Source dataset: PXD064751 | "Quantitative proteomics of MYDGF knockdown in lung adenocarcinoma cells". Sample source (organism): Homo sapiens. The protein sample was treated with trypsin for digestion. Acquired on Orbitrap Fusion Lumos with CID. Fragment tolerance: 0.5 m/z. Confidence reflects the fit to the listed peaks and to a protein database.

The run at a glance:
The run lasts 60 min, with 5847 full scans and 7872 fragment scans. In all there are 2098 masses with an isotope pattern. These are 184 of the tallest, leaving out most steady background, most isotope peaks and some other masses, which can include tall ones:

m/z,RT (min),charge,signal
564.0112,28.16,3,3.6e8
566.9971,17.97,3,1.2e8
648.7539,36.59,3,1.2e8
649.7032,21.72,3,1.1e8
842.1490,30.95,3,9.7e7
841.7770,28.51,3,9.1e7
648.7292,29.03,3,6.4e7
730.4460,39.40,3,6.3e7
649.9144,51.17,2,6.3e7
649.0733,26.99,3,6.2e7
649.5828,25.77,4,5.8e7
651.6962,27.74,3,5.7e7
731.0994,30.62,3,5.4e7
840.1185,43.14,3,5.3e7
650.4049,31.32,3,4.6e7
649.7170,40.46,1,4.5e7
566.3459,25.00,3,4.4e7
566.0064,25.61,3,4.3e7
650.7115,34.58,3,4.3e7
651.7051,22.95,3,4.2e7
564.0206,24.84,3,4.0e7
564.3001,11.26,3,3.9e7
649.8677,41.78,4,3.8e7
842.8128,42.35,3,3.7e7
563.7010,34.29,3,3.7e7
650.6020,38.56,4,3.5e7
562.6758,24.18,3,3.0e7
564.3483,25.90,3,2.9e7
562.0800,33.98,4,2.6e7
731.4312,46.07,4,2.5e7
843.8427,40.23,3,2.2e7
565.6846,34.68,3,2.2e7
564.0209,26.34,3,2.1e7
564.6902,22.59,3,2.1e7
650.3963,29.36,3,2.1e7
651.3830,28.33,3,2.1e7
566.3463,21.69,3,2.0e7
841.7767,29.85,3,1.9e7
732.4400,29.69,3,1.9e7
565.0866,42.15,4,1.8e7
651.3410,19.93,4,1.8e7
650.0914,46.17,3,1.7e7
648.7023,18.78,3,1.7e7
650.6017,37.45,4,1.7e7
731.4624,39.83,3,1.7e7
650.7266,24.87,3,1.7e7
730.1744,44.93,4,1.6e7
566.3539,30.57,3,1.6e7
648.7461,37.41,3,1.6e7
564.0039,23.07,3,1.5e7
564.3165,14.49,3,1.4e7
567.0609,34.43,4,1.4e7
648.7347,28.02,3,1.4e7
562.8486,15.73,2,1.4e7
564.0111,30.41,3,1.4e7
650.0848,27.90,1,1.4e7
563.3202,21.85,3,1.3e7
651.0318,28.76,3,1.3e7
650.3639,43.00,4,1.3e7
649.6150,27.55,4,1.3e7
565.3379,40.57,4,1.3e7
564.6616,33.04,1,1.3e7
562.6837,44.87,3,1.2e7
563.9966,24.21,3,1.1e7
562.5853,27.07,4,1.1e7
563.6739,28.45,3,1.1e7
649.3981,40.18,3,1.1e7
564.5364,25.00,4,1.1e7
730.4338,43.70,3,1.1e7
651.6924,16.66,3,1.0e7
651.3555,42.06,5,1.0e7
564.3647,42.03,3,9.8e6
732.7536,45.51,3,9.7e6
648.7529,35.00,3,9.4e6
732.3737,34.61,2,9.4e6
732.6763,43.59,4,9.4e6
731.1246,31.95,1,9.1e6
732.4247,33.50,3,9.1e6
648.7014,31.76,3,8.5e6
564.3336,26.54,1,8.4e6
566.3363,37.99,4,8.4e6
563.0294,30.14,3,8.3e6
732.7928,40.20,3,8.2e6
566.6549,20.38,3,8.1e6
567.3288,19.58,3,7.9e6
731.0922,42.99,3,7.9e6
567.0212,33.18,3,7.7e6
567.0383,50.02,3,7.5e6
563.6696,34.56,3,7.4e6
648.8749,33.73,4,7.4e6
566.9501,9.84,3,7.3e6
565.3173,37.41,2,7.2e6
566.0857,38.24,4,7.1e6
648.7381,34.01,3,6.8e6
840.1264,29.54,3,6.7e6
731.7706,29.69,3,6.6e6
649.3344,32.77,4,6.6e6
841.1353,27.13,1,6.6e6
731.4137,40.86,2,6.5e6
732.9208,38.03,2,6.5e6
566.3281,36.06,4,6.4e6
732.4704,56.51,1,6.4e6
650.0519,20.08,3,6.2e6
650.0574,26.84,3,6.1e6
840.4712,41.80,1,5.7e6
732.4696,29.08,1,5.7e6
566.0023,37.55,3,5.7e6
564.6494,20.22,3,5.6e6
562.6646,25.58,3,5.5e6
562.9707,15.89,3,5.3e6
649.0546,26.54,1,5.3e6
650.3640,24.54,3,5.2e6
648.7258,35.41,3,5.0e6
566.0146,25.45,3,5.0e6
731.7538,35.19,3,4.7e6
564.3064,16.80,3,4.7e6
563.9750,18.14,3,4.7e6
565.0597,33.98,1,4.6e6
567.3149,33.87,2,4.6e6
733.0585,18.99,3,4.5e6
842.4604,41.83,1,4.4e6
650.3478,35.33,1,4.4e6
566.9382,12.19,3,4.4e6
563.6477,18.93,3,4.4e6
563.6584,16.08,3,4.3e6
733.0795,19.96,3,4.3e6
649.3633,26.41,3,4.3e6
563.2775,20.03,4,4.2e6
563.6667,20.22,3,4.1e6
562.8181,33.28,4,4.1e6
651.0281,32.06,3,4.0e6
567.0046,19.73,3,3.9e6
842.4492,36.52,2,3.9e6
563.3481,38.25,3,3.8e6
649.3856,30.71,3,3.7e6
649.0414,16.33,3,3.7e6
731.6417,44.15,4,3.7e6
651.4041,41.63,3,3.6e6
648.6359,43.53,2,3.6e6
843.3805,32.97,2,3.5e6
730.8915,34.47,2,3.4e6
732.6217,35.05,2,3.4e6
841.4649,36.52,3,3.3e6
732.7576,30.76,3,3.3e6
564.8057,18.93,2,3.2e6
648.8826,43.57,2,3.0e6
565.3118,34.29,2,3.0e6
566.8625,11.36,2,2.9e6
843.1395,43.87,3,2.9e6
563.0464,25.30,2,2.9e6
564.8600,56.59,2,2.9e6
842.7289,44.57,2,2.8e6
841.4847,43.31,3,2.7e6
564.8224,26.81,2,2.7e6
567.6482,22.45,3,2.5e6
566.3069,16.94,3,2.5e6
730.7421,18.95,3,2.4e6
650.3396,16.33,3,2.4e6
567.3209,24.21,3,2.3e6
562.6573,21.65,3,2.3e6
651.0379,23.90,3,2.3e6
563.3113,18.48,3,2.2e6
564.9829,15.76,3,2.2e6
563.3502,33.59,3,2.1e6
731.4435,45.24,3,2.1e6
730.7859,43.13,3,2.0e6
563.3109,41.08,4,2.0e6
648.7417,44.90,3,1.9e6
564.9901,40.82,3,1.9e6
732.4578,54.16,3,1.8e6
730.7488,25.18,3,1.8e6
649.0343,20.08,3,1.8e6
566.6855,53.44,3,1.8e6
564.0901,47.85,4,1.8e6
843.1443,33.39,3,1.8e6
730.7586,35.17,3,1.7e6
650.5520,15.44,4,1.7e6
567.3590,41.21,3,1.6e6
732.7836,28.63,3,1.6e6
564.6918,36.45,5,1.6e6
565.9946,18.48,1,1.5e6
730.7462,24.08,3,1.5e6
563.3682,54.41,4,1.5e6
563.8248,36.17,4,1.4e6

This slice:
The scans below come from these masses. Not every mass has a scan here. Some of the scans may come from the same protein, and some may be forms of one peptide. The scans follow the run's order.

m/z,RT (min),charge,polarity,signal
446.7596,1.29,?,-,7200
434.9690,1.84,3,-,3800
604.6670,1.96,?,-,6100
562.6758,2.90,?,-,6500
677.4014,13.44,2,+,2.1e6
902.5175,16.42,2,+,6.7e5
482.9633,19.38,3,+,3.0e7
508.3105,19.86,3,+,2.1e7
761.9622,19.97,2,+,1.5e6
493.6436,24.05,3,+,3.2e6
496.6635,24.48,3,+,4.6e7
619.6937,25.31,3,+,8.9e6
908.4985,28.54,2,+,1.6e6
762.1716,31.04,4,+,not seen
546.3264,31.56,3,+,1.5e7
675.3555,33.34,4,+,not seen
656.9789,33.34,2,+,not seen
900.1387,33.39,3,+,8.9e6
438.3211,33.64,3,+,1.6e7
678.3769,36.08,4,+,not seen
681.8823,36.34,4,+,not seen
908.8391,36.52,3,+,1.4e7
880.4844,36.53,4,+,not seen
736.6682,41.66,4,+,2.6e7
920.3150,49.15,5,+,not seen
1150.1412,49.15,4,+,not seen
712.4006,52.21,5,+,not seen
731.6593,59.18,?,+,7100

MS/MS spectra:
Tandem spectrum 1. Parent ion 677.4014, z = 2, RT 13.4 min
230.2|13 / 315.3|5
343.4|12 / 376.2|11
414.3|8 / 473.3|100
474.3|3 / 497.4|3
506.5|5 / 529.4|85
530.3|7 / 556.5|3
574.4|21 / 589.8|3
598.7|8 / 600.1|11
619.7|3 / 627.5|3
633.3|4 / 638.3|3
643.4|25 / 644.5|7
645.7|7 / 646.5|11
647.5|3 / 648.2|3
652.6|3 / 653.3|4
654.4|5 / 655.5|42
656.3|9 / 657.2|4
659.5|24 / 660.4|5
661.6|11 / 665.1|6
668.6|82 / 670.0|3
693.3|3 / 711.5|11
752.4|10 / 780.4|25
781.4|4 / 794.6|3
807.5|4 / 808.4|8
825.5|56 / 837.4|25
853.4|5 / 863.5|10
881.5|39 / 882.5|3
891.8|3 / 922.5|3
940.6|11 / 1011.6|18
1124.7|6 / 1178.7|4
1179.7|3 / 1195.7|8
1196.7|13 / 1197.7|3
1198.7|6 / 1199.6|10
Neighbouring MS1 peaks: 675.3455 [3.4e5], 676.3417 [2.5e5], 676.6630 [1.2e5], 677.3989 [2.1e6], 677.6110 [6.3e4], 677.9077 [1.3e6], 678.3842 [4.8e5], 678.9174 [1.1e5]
Fragment ions:
y2: 473.3
b3: 529.4
precursor-H2O^2+: 668.6
y5: 825.5
b6: 881.5
b5: 780.4
b4: 643.4
y3: 574.4
y7: 1011.6
b1: 343.4
y1: 376.2
y4: 711.5
y6: 940.6
b6-H2O: 863.5
y5-NH3: 808.4
b2: 414.3
b3 isotope: 530.3
b4 isotope: 644.5
a1: 315.3
y7^2+: 506.5
y5-H2O: 807.5
b5 isotope: 781.4
y2 isotope: 474.3
b6 isotope: 882.5
y3-H2O: 556.5
y6-H2O: 922.5
Putative peptide: (+229.16)-IADNHTPK(+229.16)
Reliability: very strong, 99%

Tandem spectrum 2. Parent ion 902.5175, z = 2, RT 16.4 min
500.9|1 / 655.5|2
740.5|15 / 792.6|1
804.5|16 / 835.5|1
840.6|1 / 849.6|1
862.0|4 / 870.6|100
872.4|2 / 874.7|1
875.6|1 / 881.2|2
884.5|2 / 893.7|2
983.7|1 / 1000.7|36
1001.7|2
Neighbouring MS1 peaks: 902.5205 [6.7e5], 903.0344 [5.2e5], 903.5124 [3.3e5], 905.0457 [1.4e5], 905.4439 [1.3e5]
Fragment ions:
y7: 1000.7
b5: 804.5
y7 isotope: 1001.7
Putative peptide: (+229.16)-M(+15.99)LQADPNK(+229.16)VSAR
Reliability: weak, 60%

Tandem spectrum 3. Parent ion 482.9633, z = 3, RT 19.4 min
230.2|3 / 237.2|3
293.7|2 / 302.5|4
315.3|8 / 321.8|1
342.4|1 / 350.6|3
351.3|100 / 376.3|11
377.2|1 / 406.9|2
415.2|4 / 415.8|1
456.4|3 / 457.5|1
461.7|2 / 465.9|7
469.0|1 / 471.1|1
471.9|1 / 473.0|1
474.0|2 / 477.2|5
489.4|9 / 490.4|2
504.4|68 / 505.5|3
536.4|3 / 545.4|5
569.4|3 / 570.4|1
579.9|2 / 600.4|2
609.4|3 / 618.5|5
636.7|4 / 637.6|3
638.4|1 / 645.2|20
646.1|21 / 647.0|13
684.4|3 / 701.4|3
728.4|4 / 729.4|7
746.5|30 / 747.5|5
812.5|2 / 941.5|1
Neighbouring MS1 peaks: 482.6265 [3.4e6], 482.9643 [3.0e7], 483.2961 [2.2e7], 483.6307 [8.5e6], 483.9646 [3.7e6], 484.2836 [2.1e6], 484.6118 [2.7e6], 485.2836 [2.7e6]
Fragment ions:
b4^2+: 351.3
y4: 746.5
y1: 376.3
y2: 489.4
y4-NH3: 729.4
precursor-H2O^3+: 477.2
y4 isotope: 747.5
y3: 618.5
b5^2+: 415.2
b2^2+: 237.2
b7^2+: 536.4
b2-NH3: 456.4
b4-NH3: 684.4
b3-NH3: 569.4
b4: 701.4
y3-H2O: 600.4
y2 isotope: 490.4
b3-NH3 isotope: 570.4
y1 isotope: 377.2
Putative peptide: (+229.16)-SRLDQELK(+229.16)
Reliability: very strong, 99%

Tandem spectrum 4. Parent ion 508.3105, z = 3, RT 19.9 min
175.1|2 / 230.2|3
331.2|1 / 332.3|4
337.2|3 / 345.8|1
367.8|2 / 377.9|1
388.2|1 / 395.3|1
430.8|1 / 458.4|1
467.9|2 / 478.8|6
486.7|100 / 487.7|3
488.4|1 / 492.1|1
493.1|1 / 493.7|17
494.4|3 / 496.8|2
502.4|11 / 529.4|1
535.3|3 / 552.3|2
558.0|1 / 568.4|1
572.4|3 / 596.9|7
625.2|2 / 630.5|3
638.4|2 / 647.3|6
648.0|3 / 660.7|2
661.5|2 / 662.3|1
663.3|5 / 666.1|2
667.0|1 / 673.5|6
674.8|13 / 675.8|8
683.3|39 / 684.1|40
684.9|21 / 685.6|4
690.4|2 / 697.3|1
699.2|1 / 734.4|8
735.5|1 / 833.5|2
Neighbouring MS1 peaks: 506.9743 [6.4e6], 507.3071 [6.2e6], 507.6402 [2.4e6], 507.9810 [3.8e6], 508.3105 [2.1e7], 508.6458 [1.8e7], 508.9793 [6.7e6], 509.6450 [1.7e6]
Fragment ions:
b9^2+: 674.8
precursor-H2O^3+: 502.4
b5: 734.4
y9^2+: 596.9
y4-NH3: 673.5
b4: 663.3
y3-NH3: 572.4
b3: 535.3
b7^2+: 467.9
b5 isotope: 735.5
Putative peptide: (+229.16)-TGFQAVTGK(+229.16)R
Reliability: very strong, 99%

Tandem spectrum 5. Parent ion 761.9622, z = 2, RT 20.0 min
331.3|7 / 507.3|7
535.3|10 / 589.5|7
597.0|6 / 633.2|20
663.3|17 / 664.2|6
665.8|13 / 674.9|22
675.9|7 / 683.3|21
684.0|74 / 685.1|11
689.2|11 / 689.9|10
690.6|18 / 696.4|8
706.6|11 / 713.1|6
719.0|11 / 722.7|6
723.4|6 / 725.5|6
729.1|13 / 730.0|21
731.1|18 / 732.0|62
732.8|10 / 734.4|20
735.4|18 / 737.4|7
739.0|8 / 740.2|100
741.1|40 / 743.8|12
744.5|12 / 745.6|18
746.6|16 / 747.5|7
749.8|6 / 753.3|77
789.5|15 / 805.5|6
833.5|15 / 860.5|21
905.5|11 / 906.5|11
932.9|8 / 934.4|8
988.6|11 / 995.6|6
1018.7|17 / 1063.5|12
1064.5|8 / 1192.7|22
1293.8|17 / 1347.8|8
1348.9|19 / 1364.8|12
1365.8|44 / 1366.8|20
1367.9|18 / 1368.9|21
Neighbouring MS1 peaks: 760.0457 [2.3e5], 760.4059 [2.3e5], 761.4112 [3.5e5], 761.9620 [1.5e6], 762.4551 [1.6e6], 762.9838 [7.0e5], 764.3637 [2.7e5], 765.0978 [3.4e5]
Same neutral mass as scan 4, at another charge and at about the same time. Shared peaks include scan 4's b3, b4, b5, b9^2+ and y9^2+.
Fragment ions:
precursor-H2O^2+: 753.3
b9^2+: 674.9
y9: 1192.7
y6: 860.5
b5: 734.4
b9: 1348.9
y4: 690.6
b4: 663.3
y5: 789.5
b6: 833.5
y7: 988.6
b3: 535.3
b7: 934.4
y3: 589.5
a3: 507.3
b1: 331.3
y9^2+: 597.0
a6: 805.5
b4 isotope: 664.2
Putative peptide: (+229.16)-TGFQAVTGK(+229.16)R
Reliability: very strong, 99%

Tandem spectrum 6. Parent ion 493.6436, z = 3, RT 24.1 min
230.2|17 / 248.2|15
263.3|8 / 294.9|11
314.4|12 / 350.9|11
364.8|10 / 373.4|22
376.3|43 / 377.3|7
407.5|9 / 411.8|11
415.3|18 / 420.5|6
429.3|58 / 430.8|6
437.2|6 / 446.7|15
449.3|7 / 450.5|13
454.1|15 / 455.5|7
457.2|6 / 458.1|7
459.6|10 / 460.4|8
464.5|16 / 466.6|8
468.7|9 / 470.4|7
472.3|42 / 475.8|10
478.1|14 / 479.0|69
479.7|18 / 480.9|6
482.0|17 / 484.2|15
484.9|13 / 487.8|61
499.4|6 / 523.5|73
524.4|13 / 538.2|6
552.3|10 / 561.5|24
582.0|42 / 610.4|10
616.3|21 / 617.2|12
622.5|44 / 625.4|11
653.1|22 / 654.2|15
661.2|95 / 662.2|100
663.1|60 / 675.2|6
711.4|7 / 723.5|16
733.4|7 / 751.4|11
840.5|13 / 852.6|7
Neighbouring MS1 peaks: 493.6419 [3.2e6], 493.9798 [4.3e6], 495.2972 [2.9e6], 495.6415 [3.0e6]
Fragment ions:
y2: 523.5
b6^2+: 479.0
precursor-H2O^3+: 487.8
b5^2+: 429.3
y3: 622.5
y1 or y4^2+: 376.3
y2 isotope: 524.4
b3^2+: 314.4
y4: 751.4
b3-NH3: 610.4
b7^2+: 552.3
b4^2+: 364.8
y5: 852.6
b2: 499.4
b5-H2O^2+: 420.5
Putative peptide: (+229.16)-RLQTQ(+0.98)VFK(+229.16)
Reliability: very strong, 98%

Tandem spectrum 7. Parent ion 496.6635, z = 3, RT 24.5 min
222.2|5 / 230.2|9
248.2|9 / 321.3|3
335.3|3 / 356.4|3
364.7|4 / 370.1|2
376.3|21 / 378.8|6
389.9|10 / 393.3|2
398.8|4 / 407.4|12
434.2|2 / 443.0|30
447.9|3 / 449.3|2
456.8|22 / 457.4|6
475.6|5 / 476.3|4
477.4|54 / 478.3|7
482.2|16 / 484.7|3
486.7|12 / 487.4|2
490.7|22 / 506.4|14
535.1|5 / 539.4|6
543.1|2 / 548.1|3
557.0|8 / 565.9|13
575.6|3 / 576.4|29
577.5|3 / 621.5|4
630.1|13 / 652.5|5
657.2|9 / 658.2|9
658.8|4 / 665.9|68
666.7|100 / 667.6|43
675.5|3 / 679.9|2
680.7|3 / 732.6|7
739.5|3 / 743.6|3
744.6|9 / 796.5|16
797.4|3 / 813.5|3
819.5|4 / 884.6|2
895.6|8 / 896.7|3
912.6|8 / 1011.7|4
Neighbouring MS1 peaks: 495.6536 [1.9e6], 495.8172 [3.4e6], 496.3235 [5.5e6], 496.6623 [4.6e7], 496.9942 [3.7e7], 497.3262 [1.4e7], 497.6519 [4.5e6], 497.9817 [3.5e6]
Fragment ions:
y2: 477.4
y3: 576.4
precursor-H2O^3+: 490.7
b7^2+: 456.8
y1: 376.3
b6-NH3: 796.5
b8^2+: 506.4
b6^2+: 407.4
b7: 912.6
b7-NH3: 895.6
b9^2+: 557.0
y2 isotope: 478.3
y5: 732.6
b3-NH3: 539.4
b5^2+: 378.8
b2^2+: 222.2
y6: 819.5
b8: 1011.7
y3 isotope: 577.5
y4: 675.5
b6: 813.5
b6-NH3 isotope: 797.4
b4^2+: 335.3
b7-NH3 isotope: 896.7
Putative peptide: (+229.16)-GRILSGVVTK(+229.16)
Reliability: very strong, 99%

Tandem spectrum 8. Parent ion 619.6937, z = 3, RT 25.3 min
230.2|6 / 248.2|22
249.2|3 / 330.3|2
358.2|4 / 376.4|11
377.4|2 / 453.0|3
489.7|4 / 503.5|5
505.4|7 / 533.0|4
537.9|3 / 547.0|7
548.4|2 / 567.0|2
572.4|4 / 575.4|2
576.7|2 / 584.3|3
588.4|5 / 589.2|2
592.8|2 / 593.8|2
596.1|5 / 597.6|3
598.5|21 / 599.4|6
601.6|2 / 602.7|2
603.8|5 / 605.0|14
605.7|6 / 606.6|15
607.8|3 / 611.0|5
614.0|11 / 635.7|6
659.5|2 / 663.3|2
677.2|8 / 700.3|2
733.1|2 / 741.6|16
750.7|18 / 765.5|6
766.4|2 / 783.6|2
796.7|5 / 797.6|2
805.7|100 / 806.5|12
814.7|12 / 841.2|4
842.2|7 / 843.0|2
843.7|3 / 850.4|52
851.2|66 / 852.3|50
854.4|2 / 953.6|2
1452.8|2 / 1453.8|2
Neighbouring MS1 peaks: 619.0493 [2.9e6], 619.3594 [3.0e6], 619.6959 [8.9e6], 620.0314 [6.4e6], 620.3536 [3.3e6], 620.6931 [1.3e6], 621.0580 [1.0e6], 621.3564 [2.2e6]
Fragment ions:
b12^2+: 741.6
y1: 376.4
precursor-H2O^3+: 614.0
b11^2+: 677.2
y2: 505.4
b3: 572.4
y1-H2O: 358.2
y3-H2O: 584.3
y1 isotope: 377.4
y4^2+: 330.3
y4: 659.5
Putative peptide: (+229.16)-DNLAIQTRGGPEK(+229.16)
Reliability: weak, 60%

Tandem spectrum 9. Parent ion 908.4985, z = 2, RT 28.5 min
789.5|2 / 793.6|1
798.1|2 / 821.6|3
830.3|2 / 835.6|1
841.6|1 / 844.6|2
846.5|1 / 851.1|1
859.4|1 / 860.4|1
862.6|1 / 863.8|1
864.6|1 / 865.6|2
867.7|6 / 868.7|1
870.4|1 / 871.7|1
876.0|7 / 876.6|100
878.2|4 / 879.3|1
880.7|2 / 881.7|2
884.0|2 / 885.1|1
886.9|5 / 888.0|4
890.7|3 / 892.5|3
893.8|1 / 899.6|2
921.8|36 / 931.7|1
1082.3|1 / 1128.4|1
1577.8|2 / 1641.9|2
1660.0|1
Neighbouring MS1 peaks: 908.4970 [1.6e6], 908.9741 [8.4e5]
Fragment ions:
y7: 821.6
b10: 1641.9
b3: 881.7
precursor-H2O^2+: 899.6
Putative peptide: (+229.16)-M(+15.99)K(+229.16)FNPFVTSDR
Reliability: strong, 90%

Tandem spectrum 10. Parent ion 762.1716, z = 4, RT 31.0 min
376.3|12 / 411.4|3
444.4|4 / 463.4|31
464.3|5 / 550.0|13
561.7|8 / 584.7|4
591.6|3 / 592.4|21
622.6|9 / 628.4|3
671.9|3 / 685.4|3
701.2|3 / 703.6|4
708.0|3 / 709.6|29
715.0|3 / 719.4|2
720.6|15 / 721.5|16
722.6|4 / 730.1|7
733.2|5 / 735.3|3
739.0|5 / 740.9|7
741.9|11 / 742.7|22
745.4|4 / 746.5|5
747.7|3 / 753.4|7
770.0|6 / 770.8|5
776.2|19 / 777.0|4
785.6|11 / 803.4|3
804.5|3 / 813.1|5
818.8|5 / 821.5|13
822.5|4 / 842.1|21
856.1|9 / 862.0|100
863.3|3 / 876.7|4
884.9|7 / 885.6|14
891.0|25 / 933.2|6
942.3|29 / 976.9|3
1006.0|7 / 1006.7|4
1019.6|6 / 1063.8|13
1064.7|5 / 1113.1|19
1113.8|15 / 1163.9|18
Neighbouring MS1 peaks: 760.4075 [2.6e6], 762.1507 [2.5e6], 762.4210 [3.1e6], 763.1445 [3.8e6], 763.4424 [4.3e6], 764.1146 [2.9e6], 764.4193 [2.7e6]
Fragment ions:
y2: 463.4
b13^2+: 942.3
y3: 592.4
b11^2+: 842.1
b16^2+: 1113.1
b17^2+: 1163.9
b9^2+: 721.5
y4: 720.6
b12^2+: 885.6
b15^2+: 1063.8
y5: 821.5
b6^2+: 550.0
y1: 376.3
b10^2+: 785.6
y11^2+: 739.0
y2 isotope: 464.3
y5 isotope: 822.5
b8^2+: 671.9
y5-NH3: 804.5
Putative peptide: (+229.16)-GNK(+229.16)EPNPM(+15.99)VQLSIQDVTQESK(+229.16)
Reliability: very strong, 99%

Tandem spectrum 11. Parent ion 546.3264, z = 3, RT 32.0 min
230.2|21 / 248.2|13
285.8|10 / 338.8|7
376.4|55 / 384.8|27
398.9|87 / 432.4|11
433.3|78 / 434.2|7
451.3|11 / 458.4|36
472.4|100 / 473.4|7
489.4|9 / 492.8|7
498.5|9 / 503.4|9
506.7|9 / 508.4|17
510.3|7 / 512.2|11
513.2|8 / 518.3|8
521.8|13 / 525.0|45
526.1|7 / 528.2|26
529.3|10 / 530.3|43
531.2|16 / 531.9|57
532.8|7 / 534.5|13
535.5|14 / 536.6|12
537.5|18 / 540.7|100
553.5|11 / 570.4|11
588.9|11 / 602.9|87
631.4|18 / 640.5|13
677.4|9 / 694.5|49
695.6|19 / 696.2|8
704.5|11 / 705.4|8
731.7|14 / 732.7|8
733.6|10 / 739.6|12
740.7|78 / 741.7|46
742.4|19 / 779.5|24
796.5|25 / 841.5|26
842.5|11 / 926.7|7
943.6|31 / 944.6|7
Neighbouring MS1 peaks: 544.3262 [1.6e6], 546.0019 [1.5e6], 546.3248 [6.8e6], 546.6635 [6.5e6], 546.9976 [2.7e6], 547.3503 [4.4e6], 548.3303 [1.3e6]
Fragment ions:
b6^2+: 472.4
precursor-H2O^3+: 540.7
b8^2+: 602.9
b5^2+: 398.9
y2: 433.3
y1: 376.4
y4: 694.5
y3-NH3: 530.3
b6: 943.6
y5: 841.5
b5: 796.5
y4 isotope: 695.6
b9^2+: 631.4
y3-NH3 isotope: 531.2
y7^2+: 534.5
b3: 570.4
y5 isotope: 842.5
b3^2+: 285.8
y4-NH3: 677.4
y2 isotope: 434.2
b6 isotope: 944.6
Putative peptide: (+229.16)-RALPEFFNGK(+229.16)
Reliability: very strong, 99%

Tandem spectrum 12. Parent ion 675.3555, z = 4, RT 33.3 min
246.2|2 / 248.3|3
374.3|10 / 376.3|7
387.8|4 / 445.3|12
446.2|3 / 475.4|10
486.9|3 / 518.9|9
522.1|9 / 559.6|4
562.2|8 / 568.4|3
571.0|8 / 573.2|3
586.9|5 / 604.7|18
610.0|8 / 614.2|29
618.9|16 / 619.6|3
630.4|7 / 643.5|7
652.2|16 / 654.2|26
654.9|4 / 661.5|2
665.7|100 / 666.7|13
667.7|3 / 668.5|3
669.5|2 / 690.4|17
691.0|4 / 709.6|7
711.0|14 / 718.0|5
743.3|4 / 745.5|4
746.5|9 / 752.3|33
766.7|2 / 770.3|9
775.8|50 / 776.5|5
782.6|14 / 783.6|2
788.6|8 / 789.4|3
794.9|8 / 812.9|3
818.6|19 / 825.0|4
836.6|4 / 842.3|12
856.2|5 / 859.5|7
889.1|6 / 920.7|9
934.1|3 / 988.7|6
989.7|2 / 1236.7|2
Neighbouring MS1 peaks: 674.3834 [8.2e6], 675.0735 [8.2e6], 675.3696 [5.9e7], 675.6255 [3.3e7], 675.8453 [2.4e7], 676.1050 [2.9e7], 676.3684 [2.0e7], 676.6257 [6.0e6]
Fragment ions:
b19^3+: 775.8
b18^3+ or b5: 752.3
b14^3+: 614.2
b21^3+: 818.6
b16^3+: 690.4
b15^3+: 652.2
b12^2+ or y15-H2O^2+: 782.6
y9-NH3 or b22^3+: 842.3
y5: 445.3
y4: 374.3
b12^3+: 522.1
b14^2+: 920.7
b20^3+: 794.9
y9: 859.5
y7: 630.4
b13^2+: 856.2
b11^2+: 718.0
y8: 745.5
y6: 573.2
b10^2+: 668.5
y5 isotope: 446.2
y2: 246.2
Putative peptide: (+229.16)-LVPGRHDIAFVEFENDGQAGAAR
Reliability: very strong, 99%

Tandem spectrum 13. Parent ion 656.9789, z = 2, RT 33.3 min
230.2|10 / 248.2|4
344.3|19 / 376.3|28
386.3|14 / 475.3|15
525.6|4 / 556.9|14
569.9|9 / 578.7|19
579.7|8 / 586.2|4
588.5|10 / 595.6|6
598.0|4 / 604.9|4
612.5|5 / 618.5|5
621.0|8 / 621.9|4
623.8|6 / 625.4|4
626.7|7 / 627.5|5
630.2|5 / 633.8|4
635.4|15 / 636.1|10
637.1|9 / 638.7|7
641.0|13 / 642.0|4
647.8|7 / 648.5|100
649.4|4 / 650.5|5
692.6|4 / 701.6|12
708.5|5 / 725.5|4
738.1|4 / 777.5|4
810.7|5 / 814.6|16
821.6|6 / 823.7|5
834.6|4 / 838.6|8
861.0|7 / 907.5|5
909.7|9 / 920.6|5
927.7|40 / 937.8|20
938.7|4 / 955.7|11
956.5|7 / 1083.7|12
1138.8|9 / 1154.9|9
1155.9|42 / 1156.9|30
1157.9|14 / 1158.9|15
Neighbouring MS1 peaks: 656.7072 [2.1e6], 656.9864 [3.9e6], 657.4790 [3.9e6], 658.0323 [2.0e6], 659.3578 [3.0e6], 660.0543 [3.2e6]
Fragment ions:
precursor-H2O^2+: 648.5
y6: 927.7
y1: 376.3
b6: 937.8
y5: 814.6
y2: 475.3
b1: 386.3
y4: 701.6
y3: 588.5
a6 or y6-H2O: 909.7
b5: 838.6
b3-NH3: 595.6
b5-NH3: 821.6
b3: 612.5
b4-NH3: 708.5
b6-NH3: 920.6
a5: 810.7
b4: 725.5
b6 isotope: 938.7
Putative peptide: (+229.16)-RIILLVK(+229.16)
Reliability: very strong, 99%

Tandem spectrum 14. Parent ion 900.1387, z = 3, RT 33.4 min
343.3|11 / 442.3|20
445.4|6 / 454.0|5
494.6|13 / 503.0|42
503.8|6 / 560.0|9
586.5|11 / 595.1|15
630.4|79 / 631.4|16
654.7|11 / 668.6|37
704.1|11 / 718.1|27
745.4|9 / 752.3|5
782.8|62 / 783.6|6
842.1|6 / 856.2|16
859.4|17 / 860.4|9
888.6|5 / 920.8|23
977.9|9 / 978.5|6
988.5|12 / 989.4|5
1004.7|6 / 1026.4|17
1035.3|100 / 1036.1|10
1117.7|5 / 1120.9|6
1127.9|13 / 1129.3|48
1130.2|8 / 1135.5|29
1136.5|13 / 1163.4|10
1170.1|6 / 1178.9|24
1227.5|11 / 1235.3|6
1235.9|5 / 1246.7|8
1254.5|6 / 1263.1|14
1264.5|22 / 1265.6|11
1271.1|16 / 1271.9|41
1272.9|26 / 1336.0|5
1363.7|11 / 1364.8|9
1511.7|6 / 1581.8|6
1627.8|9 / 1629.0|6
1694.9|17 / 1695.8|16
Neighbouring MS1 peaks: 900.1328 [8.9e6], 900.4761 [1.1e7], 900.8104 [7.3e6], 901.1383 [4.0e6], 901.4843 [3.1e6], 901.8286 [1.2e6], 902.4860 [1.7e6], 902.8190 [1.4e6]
The same neutral mass as scan 12, at another charge and at about the same time. Recurring here: scan 12's b10^2+, b11^2+, b13^2+, b14^2+, y7, y8 and y9.
Fragment ions:
b16^2+: 1035.3
y7: 630.4
b12^2+: 782.8
y21^2+: 1129.3
b7^2+: 503.0
b10^2+: 668.6
y11: 1135.5
b11^2+: 718.1
y22^2+: 1178.9
b14^2+: 920.8
y12: 1264.5
b2: 442.3
y9: 859.4
y16: 1694.9
b13^2+: 856.2
y16 isotope: 1695.8
y7 isotope: 631.4
b9^2+: 595.1
b22^2+: 1263.1
b18^2+: 1127.9
y11 isotope: 1136.5
y10: 988.5
b1: 343.3
y12 isotope: 1265.6
y13: 1363.7
b21^2+: 1227.5
b19^2+: 1163.4
y8: 745.4
b15^2+: 977.9
y13 isotope: 1364.8
y9 isotope: 860.4
y12-H2O: 1246.7
b7: 1004.7
y15: 1581.8
b22^3+: 842.1
b8: 1117.7
y10 isotope: 989.4
b10: 1336.0
Putative peptide: (+229.16)-LVPGRHDIAFVEFENDGQAGAAR
Reliability: very strong, 99%

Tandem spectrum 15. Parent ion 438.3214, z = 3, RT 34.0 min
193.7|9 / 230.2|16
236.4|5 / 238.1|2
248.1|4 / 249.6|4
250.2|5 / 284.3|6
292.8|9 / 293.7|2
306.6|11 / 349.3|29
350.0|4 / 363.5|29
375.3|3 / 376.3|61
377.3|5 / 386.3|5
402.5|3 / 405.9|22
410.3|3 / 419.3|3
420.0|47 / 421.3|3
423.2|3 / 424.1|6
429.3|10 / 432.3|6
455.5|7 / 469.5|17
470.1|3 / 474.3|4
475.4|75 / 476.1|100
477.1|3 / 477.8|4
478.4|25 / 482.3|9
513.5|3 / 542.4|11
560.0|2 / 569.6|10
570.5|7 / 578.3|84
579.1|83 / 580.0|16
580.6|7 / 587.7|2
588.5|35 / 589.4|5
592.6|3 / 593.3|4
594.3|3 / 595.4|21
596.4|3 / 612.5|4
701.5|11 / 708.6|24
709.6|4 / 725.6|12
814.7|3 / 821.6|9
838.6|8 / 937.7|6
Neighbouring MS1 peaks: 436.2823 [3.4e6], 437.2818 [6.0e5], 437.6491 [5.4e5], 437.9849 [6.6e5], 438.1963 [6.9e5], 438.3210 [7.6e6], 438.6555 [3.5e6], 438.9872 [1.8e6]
Same neutral mass as scan 13, at another charge. Recurring here: scan 13's b4, b5, b6, y1, y2, y3, y4 and y5.
Fragment ions:
y2: 475.4
y1: 376.3
b5^2+: 420.0
y3: 588.5
b4^2+: 363.5
b4-NH3: 708.6
b3-NH3: 595.4
b6^2+: 469.5
b4: 725.6
y4: 701.5
b1^2+: 193.7
b2-NH3: 482.3
b5: 838.6
b6: 937.7
y1 isotope: 377.3
b1: 386.3
b2^2+: 250.2
y3 isotope: 589.4
b3: 612.5
b4-NH3 isotope: 709.6
b3-NH3 isotope: 596.4
y5: 814.7
Putative peptide: (+229.16)-RIILLVK(+229.16)
Reliability: very strong, 99%

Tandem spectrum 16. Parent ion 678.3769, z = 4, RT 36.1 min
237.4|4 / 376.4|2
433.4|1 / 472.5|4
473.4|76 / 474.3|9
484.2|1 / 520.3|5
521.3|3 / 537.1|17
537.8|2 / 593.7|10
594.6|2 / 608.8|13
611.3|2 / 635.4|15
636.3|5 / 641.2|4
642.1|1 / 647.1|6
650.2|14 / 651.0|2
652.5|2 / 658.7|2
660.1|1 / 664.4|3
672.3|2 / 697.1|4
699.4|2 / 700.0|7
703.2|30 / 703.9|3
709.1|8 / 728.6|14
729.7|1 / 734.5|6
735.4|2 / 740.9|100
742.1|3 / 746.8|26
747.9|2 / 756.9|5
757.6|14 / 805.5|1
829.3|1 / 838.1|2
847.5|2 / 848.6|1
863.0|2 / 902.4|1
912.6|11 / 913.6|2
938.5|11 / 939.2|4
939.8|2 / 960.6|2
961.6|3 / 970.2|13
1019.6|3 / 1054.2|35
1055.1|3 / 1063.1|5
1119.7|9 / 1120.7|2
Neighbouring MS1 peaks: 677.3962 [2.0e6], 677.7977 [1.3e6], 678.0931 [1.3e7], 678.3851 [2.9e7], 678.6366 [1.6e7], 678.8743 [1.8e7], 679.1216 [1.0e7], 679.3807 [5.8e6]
Fragment ions:
y2: 473.4
b16-H2O^2+: 1054.2
b7^2+: 635.4
b9^2+: 728.6
b14^2+: 970.2
b13^2+ or b6: 912.6
b17^2+: 1119.7
y2 isotope: 474.3
b16^2+: 1063.1
b10^2+: 756.9
y2^2+: 237.4
b15^2+: 1019.6
Putative peptide: (+229.16)-FSM(+15.99)PGFK(+229.16)GEGPDVDVSLPK(+229.16)
Reliability: very strong, 99%

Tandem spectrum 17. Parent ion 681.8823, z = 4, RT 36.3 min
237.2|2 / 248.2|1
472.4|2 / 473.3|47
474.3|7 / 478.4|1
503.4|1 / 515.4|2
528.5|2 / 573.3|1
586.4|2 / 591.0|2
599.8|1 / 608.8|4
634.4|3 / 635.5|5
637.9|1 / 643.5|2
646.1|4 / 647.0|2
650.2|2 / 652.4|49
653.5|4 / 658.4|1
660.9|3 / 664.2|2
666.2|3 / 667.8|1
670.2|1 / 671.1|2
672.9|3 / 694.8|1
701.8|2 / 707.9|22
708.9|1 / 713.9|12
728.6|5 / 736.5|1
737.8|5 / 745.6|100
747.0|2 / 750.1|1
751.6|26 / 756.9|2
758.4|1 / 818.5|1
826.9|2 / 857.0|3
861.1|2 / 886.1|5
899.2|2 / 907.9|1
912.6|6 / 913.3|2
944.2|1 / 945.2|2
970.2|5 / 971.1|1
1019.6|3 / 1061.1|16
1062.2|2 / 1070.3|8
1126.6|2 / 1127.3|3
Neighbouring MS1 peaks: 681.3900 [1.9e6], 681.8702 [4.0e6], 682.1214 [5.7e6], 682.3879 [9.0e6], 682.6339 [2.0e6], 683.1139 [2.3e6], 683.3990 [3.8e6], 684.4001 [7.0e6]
Fragment ions:
y2: 473.3
b16-H2O^2+: 1061.1
b16^2+: 1070.3
y2 isotope: 474.3
b14^2+: 970.2
b15^2+: 1019.6
b17^2+: 1126.6
y3: 586.4
Putative peptide: (+229.16)-FSM(+15.99)PGFK(+229.16)GEGPDVDVTLPK(+229.16)
Reliability: very strong, 98%

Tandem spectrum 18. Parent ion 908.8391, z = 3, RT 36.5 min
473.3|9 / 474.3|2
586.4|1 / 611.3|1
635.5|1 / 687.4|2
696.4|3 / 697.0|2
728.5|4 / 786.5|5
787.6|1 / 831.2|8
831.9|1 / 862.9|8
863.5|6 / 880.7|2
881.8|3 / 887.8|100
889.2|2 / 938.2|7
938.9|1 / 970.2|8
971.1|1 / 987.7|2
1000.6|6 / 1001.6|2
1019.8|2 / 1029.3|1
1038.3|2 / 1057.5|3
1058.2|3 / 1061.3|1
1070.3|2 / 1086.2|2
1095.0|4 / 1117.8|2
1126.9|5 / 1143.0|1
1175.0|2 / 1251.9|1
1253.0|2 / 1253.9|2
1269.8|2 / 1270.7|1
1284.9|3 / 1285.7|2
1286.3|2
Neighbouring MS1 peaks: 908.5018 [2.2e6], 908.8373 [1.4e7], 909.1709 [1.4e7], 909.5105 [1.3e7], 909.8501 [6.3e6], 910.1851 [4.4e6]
The same neutral mass as scan 17, in a different charge state and at about the same time. The peaks in common include that scan's b14^2+, b15^2+, b16^2+, b17^2+ and y2.
Fragment ions:
y2: 473.3
b14^2+: 970.2
b12^2+: 862.9
y7: 1000.6
b17^2+: 1126.9
y5: 786.5
y16^2+: 1057.5
b16^2+: 1070.3
b17-H2O^2+: 1117.8
b15^2+: 1019.8
y7 isotope: 1001.6
y4: 687.4
y2 isotope: 474.3
y5 isotope: 787.6
Putative peptide: (+229.16)-FSM(+15.99)PGFK(+229.16)GEGPDVDVTLPK(+229.16)
Reliability: very strong, 99%

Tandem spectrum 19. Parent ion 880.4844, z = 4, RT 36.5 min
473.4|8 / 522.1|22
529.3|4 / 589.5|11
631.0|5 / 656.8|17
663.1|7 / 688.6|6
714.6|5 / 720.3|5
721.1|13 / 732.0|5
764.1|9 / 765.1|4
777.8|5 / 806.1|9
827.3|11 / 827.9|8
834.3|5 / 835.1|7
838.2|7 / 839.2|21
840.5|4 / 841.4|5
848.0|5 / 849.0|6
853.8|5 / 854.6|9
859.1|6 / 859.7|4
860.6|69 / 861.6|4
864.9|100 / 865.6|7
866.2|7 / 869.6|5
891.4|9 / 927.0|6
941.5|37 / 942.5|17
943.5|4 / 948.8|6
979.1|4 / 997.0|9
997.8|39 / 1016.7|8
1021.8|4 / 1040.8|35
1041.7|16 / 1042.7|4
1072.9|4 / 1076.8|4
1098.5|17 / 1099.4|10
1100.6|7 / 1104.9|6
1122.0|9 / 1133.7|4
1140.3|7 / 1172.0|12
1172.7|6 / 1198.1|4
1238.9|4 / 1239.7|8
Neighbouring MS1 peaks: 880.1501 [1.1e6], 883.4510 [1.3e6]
Fragment ions:
y19^3+: 860.6
b7: 941.5
y15^2+: 1040.8
y5^2+: 522.1
b7 isotope: 942.5
y16^2+: 1098.5
y8^2+: 656.8
y17^2+: 1172.0
b9^2+: 589.5
y18^3+: 827.3
y12^2+: 891.4
y14^2+: 997.0
b12^2+: 764.1
y2: 473.4
y13^2+: 948.8
b3: 529.3
Putative peptide: (+229.16)-VEAPSLDVHM(+15.99)DSPDINIEGPDVK(+229.16)IPK(+229.16)
Reliability: very strong, 99%

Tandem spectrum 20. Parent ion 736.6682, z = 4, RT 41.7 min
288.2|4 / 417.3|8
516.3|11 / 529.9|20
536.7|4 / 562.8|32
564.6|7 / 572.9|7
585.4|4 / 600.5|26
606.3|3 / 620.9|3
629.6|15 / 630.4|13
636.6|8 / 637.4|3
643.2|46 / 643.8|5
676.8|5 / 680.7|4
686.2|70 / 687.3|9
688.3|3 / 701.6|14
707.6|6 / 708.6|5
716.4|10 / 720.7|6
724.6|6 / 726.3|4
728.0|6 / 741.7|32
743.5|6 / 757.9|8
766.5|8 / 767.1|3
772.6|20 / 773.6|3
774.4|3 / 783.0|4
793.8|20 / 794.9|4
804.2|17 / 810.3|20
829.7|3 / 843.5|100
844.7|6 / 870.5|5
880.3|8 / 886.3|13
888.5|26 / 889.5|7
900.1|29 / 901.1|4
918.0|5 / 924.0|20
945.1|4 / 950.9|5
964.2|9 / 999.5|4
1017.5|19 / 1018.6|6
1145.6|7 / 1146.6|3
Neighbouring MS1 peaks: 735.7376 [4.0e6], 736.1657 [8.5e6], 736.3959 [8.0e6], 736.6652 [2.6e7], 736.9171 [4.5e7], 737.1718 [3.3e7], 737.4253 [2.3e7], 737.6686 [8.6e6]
Fragment ions:
b17-H2O^2+: 843.5
b18-H2O^2+ or y17-H2O^2+: 900.1
Putative peptide: (+42.01)-MNIASATIALVGTAFLSLNIAVNIQSLR
Reliability: very weak, 30%

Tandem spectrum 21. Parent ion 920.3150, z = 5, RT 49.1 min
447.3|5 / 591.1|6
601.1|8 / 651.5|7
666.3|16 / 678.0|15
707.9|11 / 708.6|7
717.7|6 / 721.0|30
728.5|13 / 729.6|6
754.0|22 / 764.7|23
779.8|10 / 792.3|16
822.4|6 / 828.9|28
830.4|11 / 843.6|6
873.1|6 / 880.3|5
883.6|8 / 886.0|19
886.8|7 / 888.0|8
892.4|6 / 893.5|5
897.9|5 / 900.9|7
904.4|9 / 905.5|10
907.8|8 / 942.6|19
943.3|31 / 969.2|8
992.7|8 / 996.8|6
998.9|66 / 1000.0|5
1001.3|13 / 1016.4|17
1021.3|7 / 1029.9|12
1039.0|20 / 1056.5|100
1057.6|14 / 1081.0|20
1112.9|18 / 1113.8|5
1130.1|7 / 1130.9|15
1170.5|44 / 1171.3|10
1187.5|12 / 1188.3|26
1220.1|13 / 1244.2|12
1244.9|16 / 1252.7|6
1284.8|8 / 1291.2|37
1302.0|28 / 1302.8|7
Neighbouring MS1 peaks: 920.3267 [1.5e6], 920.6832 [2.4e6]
Fragment ions:
y14^2+: 998.9
y17^2+: 1170.5
b27^3+: 1291.2
b18^2+ or b7: 1302.0
b10^2+: 828.9
b9^2+: 764.7
b14^2+: 1081.0
b11^2+: 886.0
b12^2+: 942.6
y16^2+: 1112.9
b13^2+: 1016.4
y5: 728.5
y18^2+: 1220.1
b16^2+: 1187.5
b17^2+: 1244.2
b8^2+: 707.9
y7^2+: 601.1
b7^2+: 651.5
y5 isotope: 729.6
y6: 843.6
y2: 447.3
Putative peptide: (+229.16)-DK(+229.16)EIDLELLQDLM(+15.99)EVDIDPLDIDLEK(+229.16)DPLAAK(+229.16)
Reliability: very strong, 99%

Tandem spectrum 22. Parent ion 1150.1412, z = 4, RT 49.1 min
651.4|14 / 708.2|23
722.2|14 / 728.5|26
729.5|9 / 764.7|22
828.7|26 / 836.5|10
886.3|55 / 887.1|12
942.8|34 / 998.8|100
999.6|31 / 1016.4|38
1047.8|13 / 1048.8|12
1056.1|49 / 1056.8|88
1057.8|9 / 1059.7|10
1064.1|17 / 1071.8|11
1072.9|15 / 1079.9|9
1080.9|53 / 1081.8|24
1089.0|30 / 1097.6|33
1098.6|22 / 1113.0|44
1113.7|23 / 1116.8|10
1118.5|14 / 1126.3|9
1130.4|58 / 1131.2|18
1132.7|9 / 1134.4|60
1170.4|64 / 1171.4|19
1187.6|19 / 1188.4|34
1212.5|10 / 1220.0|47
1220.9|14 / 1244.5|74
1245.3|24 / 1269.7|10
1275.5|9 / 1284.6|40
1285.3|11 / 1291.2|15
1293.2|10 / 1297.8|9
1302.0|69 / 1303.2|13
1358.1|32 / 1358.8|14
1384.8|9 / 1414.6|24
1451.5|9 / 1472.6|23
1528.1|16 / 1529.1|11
The same neutral mass as scan 21, in a different charge state and at about the same time. Recurring here: that scan's b14^2+, b16^2+, b17^2+, y5, y14^2+, y16^2+, y17^2+ and y18^2+.
Fragment ions:
y14^2+: 998.8
b17^2+: 1244.5
b18^2+: 1302.0
y17^2+: 1170.4
b15^2+: 1130.4
b11^2+: 886.3
b14^2+: 1080.9
y15^2+ or y24-H2O^3+: 1056.1
y18^2+: 1220.0
y16^2+: 1113.0
y19^2+: 1284.6
b13^2+: 1016.4
b12^2+: 942.8
y20^2+: 1358.1
b10^2+: 828.7
y5: 728.5
y21^2+ or b8: 1414.6
b8^2+: 708.2
b9^2+: 764.7
b16^2+: 1187.6
b9: 1528.1
y9^2+: 722.2
b7^2+: 651.4
b9 isotope: 1529.1
b5: 1059.7
b30^3+: 1384.8
y5 isotope: 729.5
Putative peptide: (+229.16)-DK(+229.16)EIDLELLQDLM(+15.99)EVDIDPLDIDLEK(+229.16)DPLAAK(+229.16)
Reliability: very strong, 99%

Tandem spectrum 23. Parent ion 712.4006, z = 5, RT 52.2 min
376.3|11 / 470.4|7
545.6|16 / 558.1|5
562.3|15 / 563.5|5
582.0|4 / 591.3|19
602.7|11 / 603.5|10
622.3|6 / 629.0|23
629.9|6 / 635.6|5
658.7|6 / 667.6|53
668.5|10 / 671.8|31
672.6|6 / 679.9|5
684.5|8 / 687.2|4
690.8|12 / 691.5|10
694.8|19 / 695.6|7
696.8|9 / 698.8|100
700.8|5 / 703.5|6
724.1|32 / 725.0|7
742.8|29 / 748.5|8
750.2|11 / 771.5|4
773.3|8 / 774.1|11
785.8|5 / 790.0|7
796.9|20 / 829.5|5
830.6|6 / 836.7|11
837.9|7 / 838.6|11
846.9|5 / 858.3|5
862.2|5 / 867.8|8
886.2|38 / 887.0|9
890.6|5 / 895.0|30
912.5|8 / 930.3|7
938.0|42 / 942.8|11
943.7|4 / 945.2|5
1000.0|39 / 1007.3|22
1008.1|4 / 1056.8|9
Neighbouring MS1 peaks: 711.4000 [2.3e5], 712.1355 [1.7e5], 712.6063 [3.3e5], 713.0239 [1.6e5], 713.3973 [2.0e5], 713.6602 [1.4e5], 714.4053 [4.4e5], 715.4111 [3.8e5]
Fragment ions:
y8^2+: 667.6
b21^3+: 938.0
b12^2+: 886.2
y9^2+: 724.1
b14^2+: 1007.3
y6^2+: 545.6
y2: 562.3
y7^2+: 602.7
b11^2+: 836.7
y1: 376.3
b13^2+: 942.8
b15^2+: 1056.8
y10^2+: 773.3
y3: 748.5
y2 isotope: 563.5
b5: 771.5
Putative peptide: (+229.16)-NANELSVLK(+229.16)DEVLEVLEDGRQWWK(+229.16)
Reliability: very strong, 99%

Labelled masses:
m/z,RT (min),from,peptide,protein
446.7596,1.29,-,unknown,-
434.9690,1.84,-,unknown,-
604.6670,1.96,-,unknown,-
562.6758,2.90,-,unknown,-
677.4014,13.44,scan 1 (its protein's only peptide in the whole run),(+229.16)-IADNHTPK(+229.16),SUMO1 (rests on one peptide)
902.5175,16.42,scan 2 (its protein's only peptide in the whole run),(+229.16)-M(+15.99)LQADPNK(+229.16)VSAR (uncertain),"RTCB, if the peptide is right (rests on one peptide)"
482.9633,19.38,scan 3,(+229.16)-SRLDQELK(+229.16),RPS9
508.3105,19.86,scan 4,(+229.16)-TGFQAVTGK(+229.16)R,EIF2S2
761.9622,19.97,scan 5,(+229.16)-TGFQAVTGK(+229.16)R,EIF2S2
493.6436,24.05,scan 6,(+229.16)-RLQTQ(+0.98)VFK(+229.16),RPS9
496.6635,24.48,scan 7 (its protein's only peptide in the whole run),(+229.16)-GRILSGVVTK(+229.16),RPS11 (rests on one peptide)
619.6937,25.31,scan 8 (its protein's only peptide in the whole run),(+229.16)-DNLAIQTRGGPEK(+229.16) (uncertain),"IGFBP7, if the peptide is right (rests on one peptide)"
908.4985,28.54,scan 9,(+229.16)-M(+15.99)K(+229.16)FNPFVTSDR,RPL26 (or a close relative)
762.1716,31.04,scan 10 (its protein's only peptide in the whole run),(+229.16)-GNK(+229.16)EPNPM(+15.99)VQLSIQDVTQESK(+229.16),ESYT1 (rests on one peptide)
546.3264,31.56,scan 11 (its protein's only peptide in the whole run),(+229.16)-RALPEFFNGK(+229.16),SMARCC2 (or a close relative) (rests on one peptide)
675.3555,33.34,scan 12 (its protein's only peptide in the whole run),(+229.16)-LVPGRHDIAFVEFENDGQAGAAR,SNRPB2 (rests on one peptide)
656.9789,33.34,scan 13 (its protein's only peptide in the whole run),(+229.16)-RIILLVK(+229.16),PGD (rests on one peptide)
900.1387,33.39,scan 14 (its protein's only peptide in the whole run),(+229.16)-LVPGRHDIAFVEFENDGQAGAAR,SNRPB2 (rests on one peptide)
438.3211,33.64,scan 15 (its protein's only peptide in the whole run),(+229.16)-RIILLVK(+229.16),PGD (rests on one peptide)
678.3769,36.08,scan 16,(+229.16)-FSM(+15.99)PGFK(+229.16)GEGPDVDVSLPK(+229.16),AHNAK
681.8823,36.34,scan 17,(+229.16)-FSM(+15.99)PGFK(+229.16)GEGPDVDVTLPK(+229.16),AHNAK
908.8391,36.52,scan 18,(+229.16)-FSM(+15.99)PGFK(+229.16)GEGPDVDVTLPK(+229.16),AHNAK
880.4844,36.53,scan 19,(+229.16)-VEAPSLDVHM(+15.99)DSPDINIEGPDVK(+229.16)IPK(+229.16),AHNAK
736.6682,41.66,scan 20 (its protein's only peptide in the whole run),(+42.01)-MNIASATIALVGTAFLSLNIAVNIQSLR (only a guess),"MS4A3, if the peptide is right (rests on one peptide)"
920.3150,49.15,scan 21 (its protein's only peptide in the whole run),(+229.16)-DK(+229.16)EIDLELLQDLM(+15.99)EVDIDPLDIDLEK(+229.16)DPLAAK(+229.16),BIRC6 (rests on one peptide)
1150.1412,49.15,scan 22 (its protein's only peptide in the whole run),(+229.16)-DK(+229.16)EIDLELLQDLM(+15.99)EVDIDPLDIDLEK(+229.16)DPLAAK(+229.16),BIRC6 (rests on one peptide)
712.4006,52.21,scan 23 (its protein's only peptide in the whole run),(+229.16)-NANELSVLK(+229.16)DEVLEVLEDGRQWWK(+229.16),EPS8L2 (rests on one peptide)
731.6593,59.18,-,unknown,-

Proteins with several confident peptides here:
- Scans 3 and 6: 2 peptides of Small ribosomal subunit protein uS4 (RPS9, P46781). These scans cover residues 23-30 and 109-116 of its 194 residues.
- Scans 16, 17, 18 and 19: 3 peptides of Neuroblast differentiation-associated protein AHNAK (AHNAK, Q09666). These scans cover residues 4324-4342, 4788-4806 and 4949-4974 of its 5890 residues.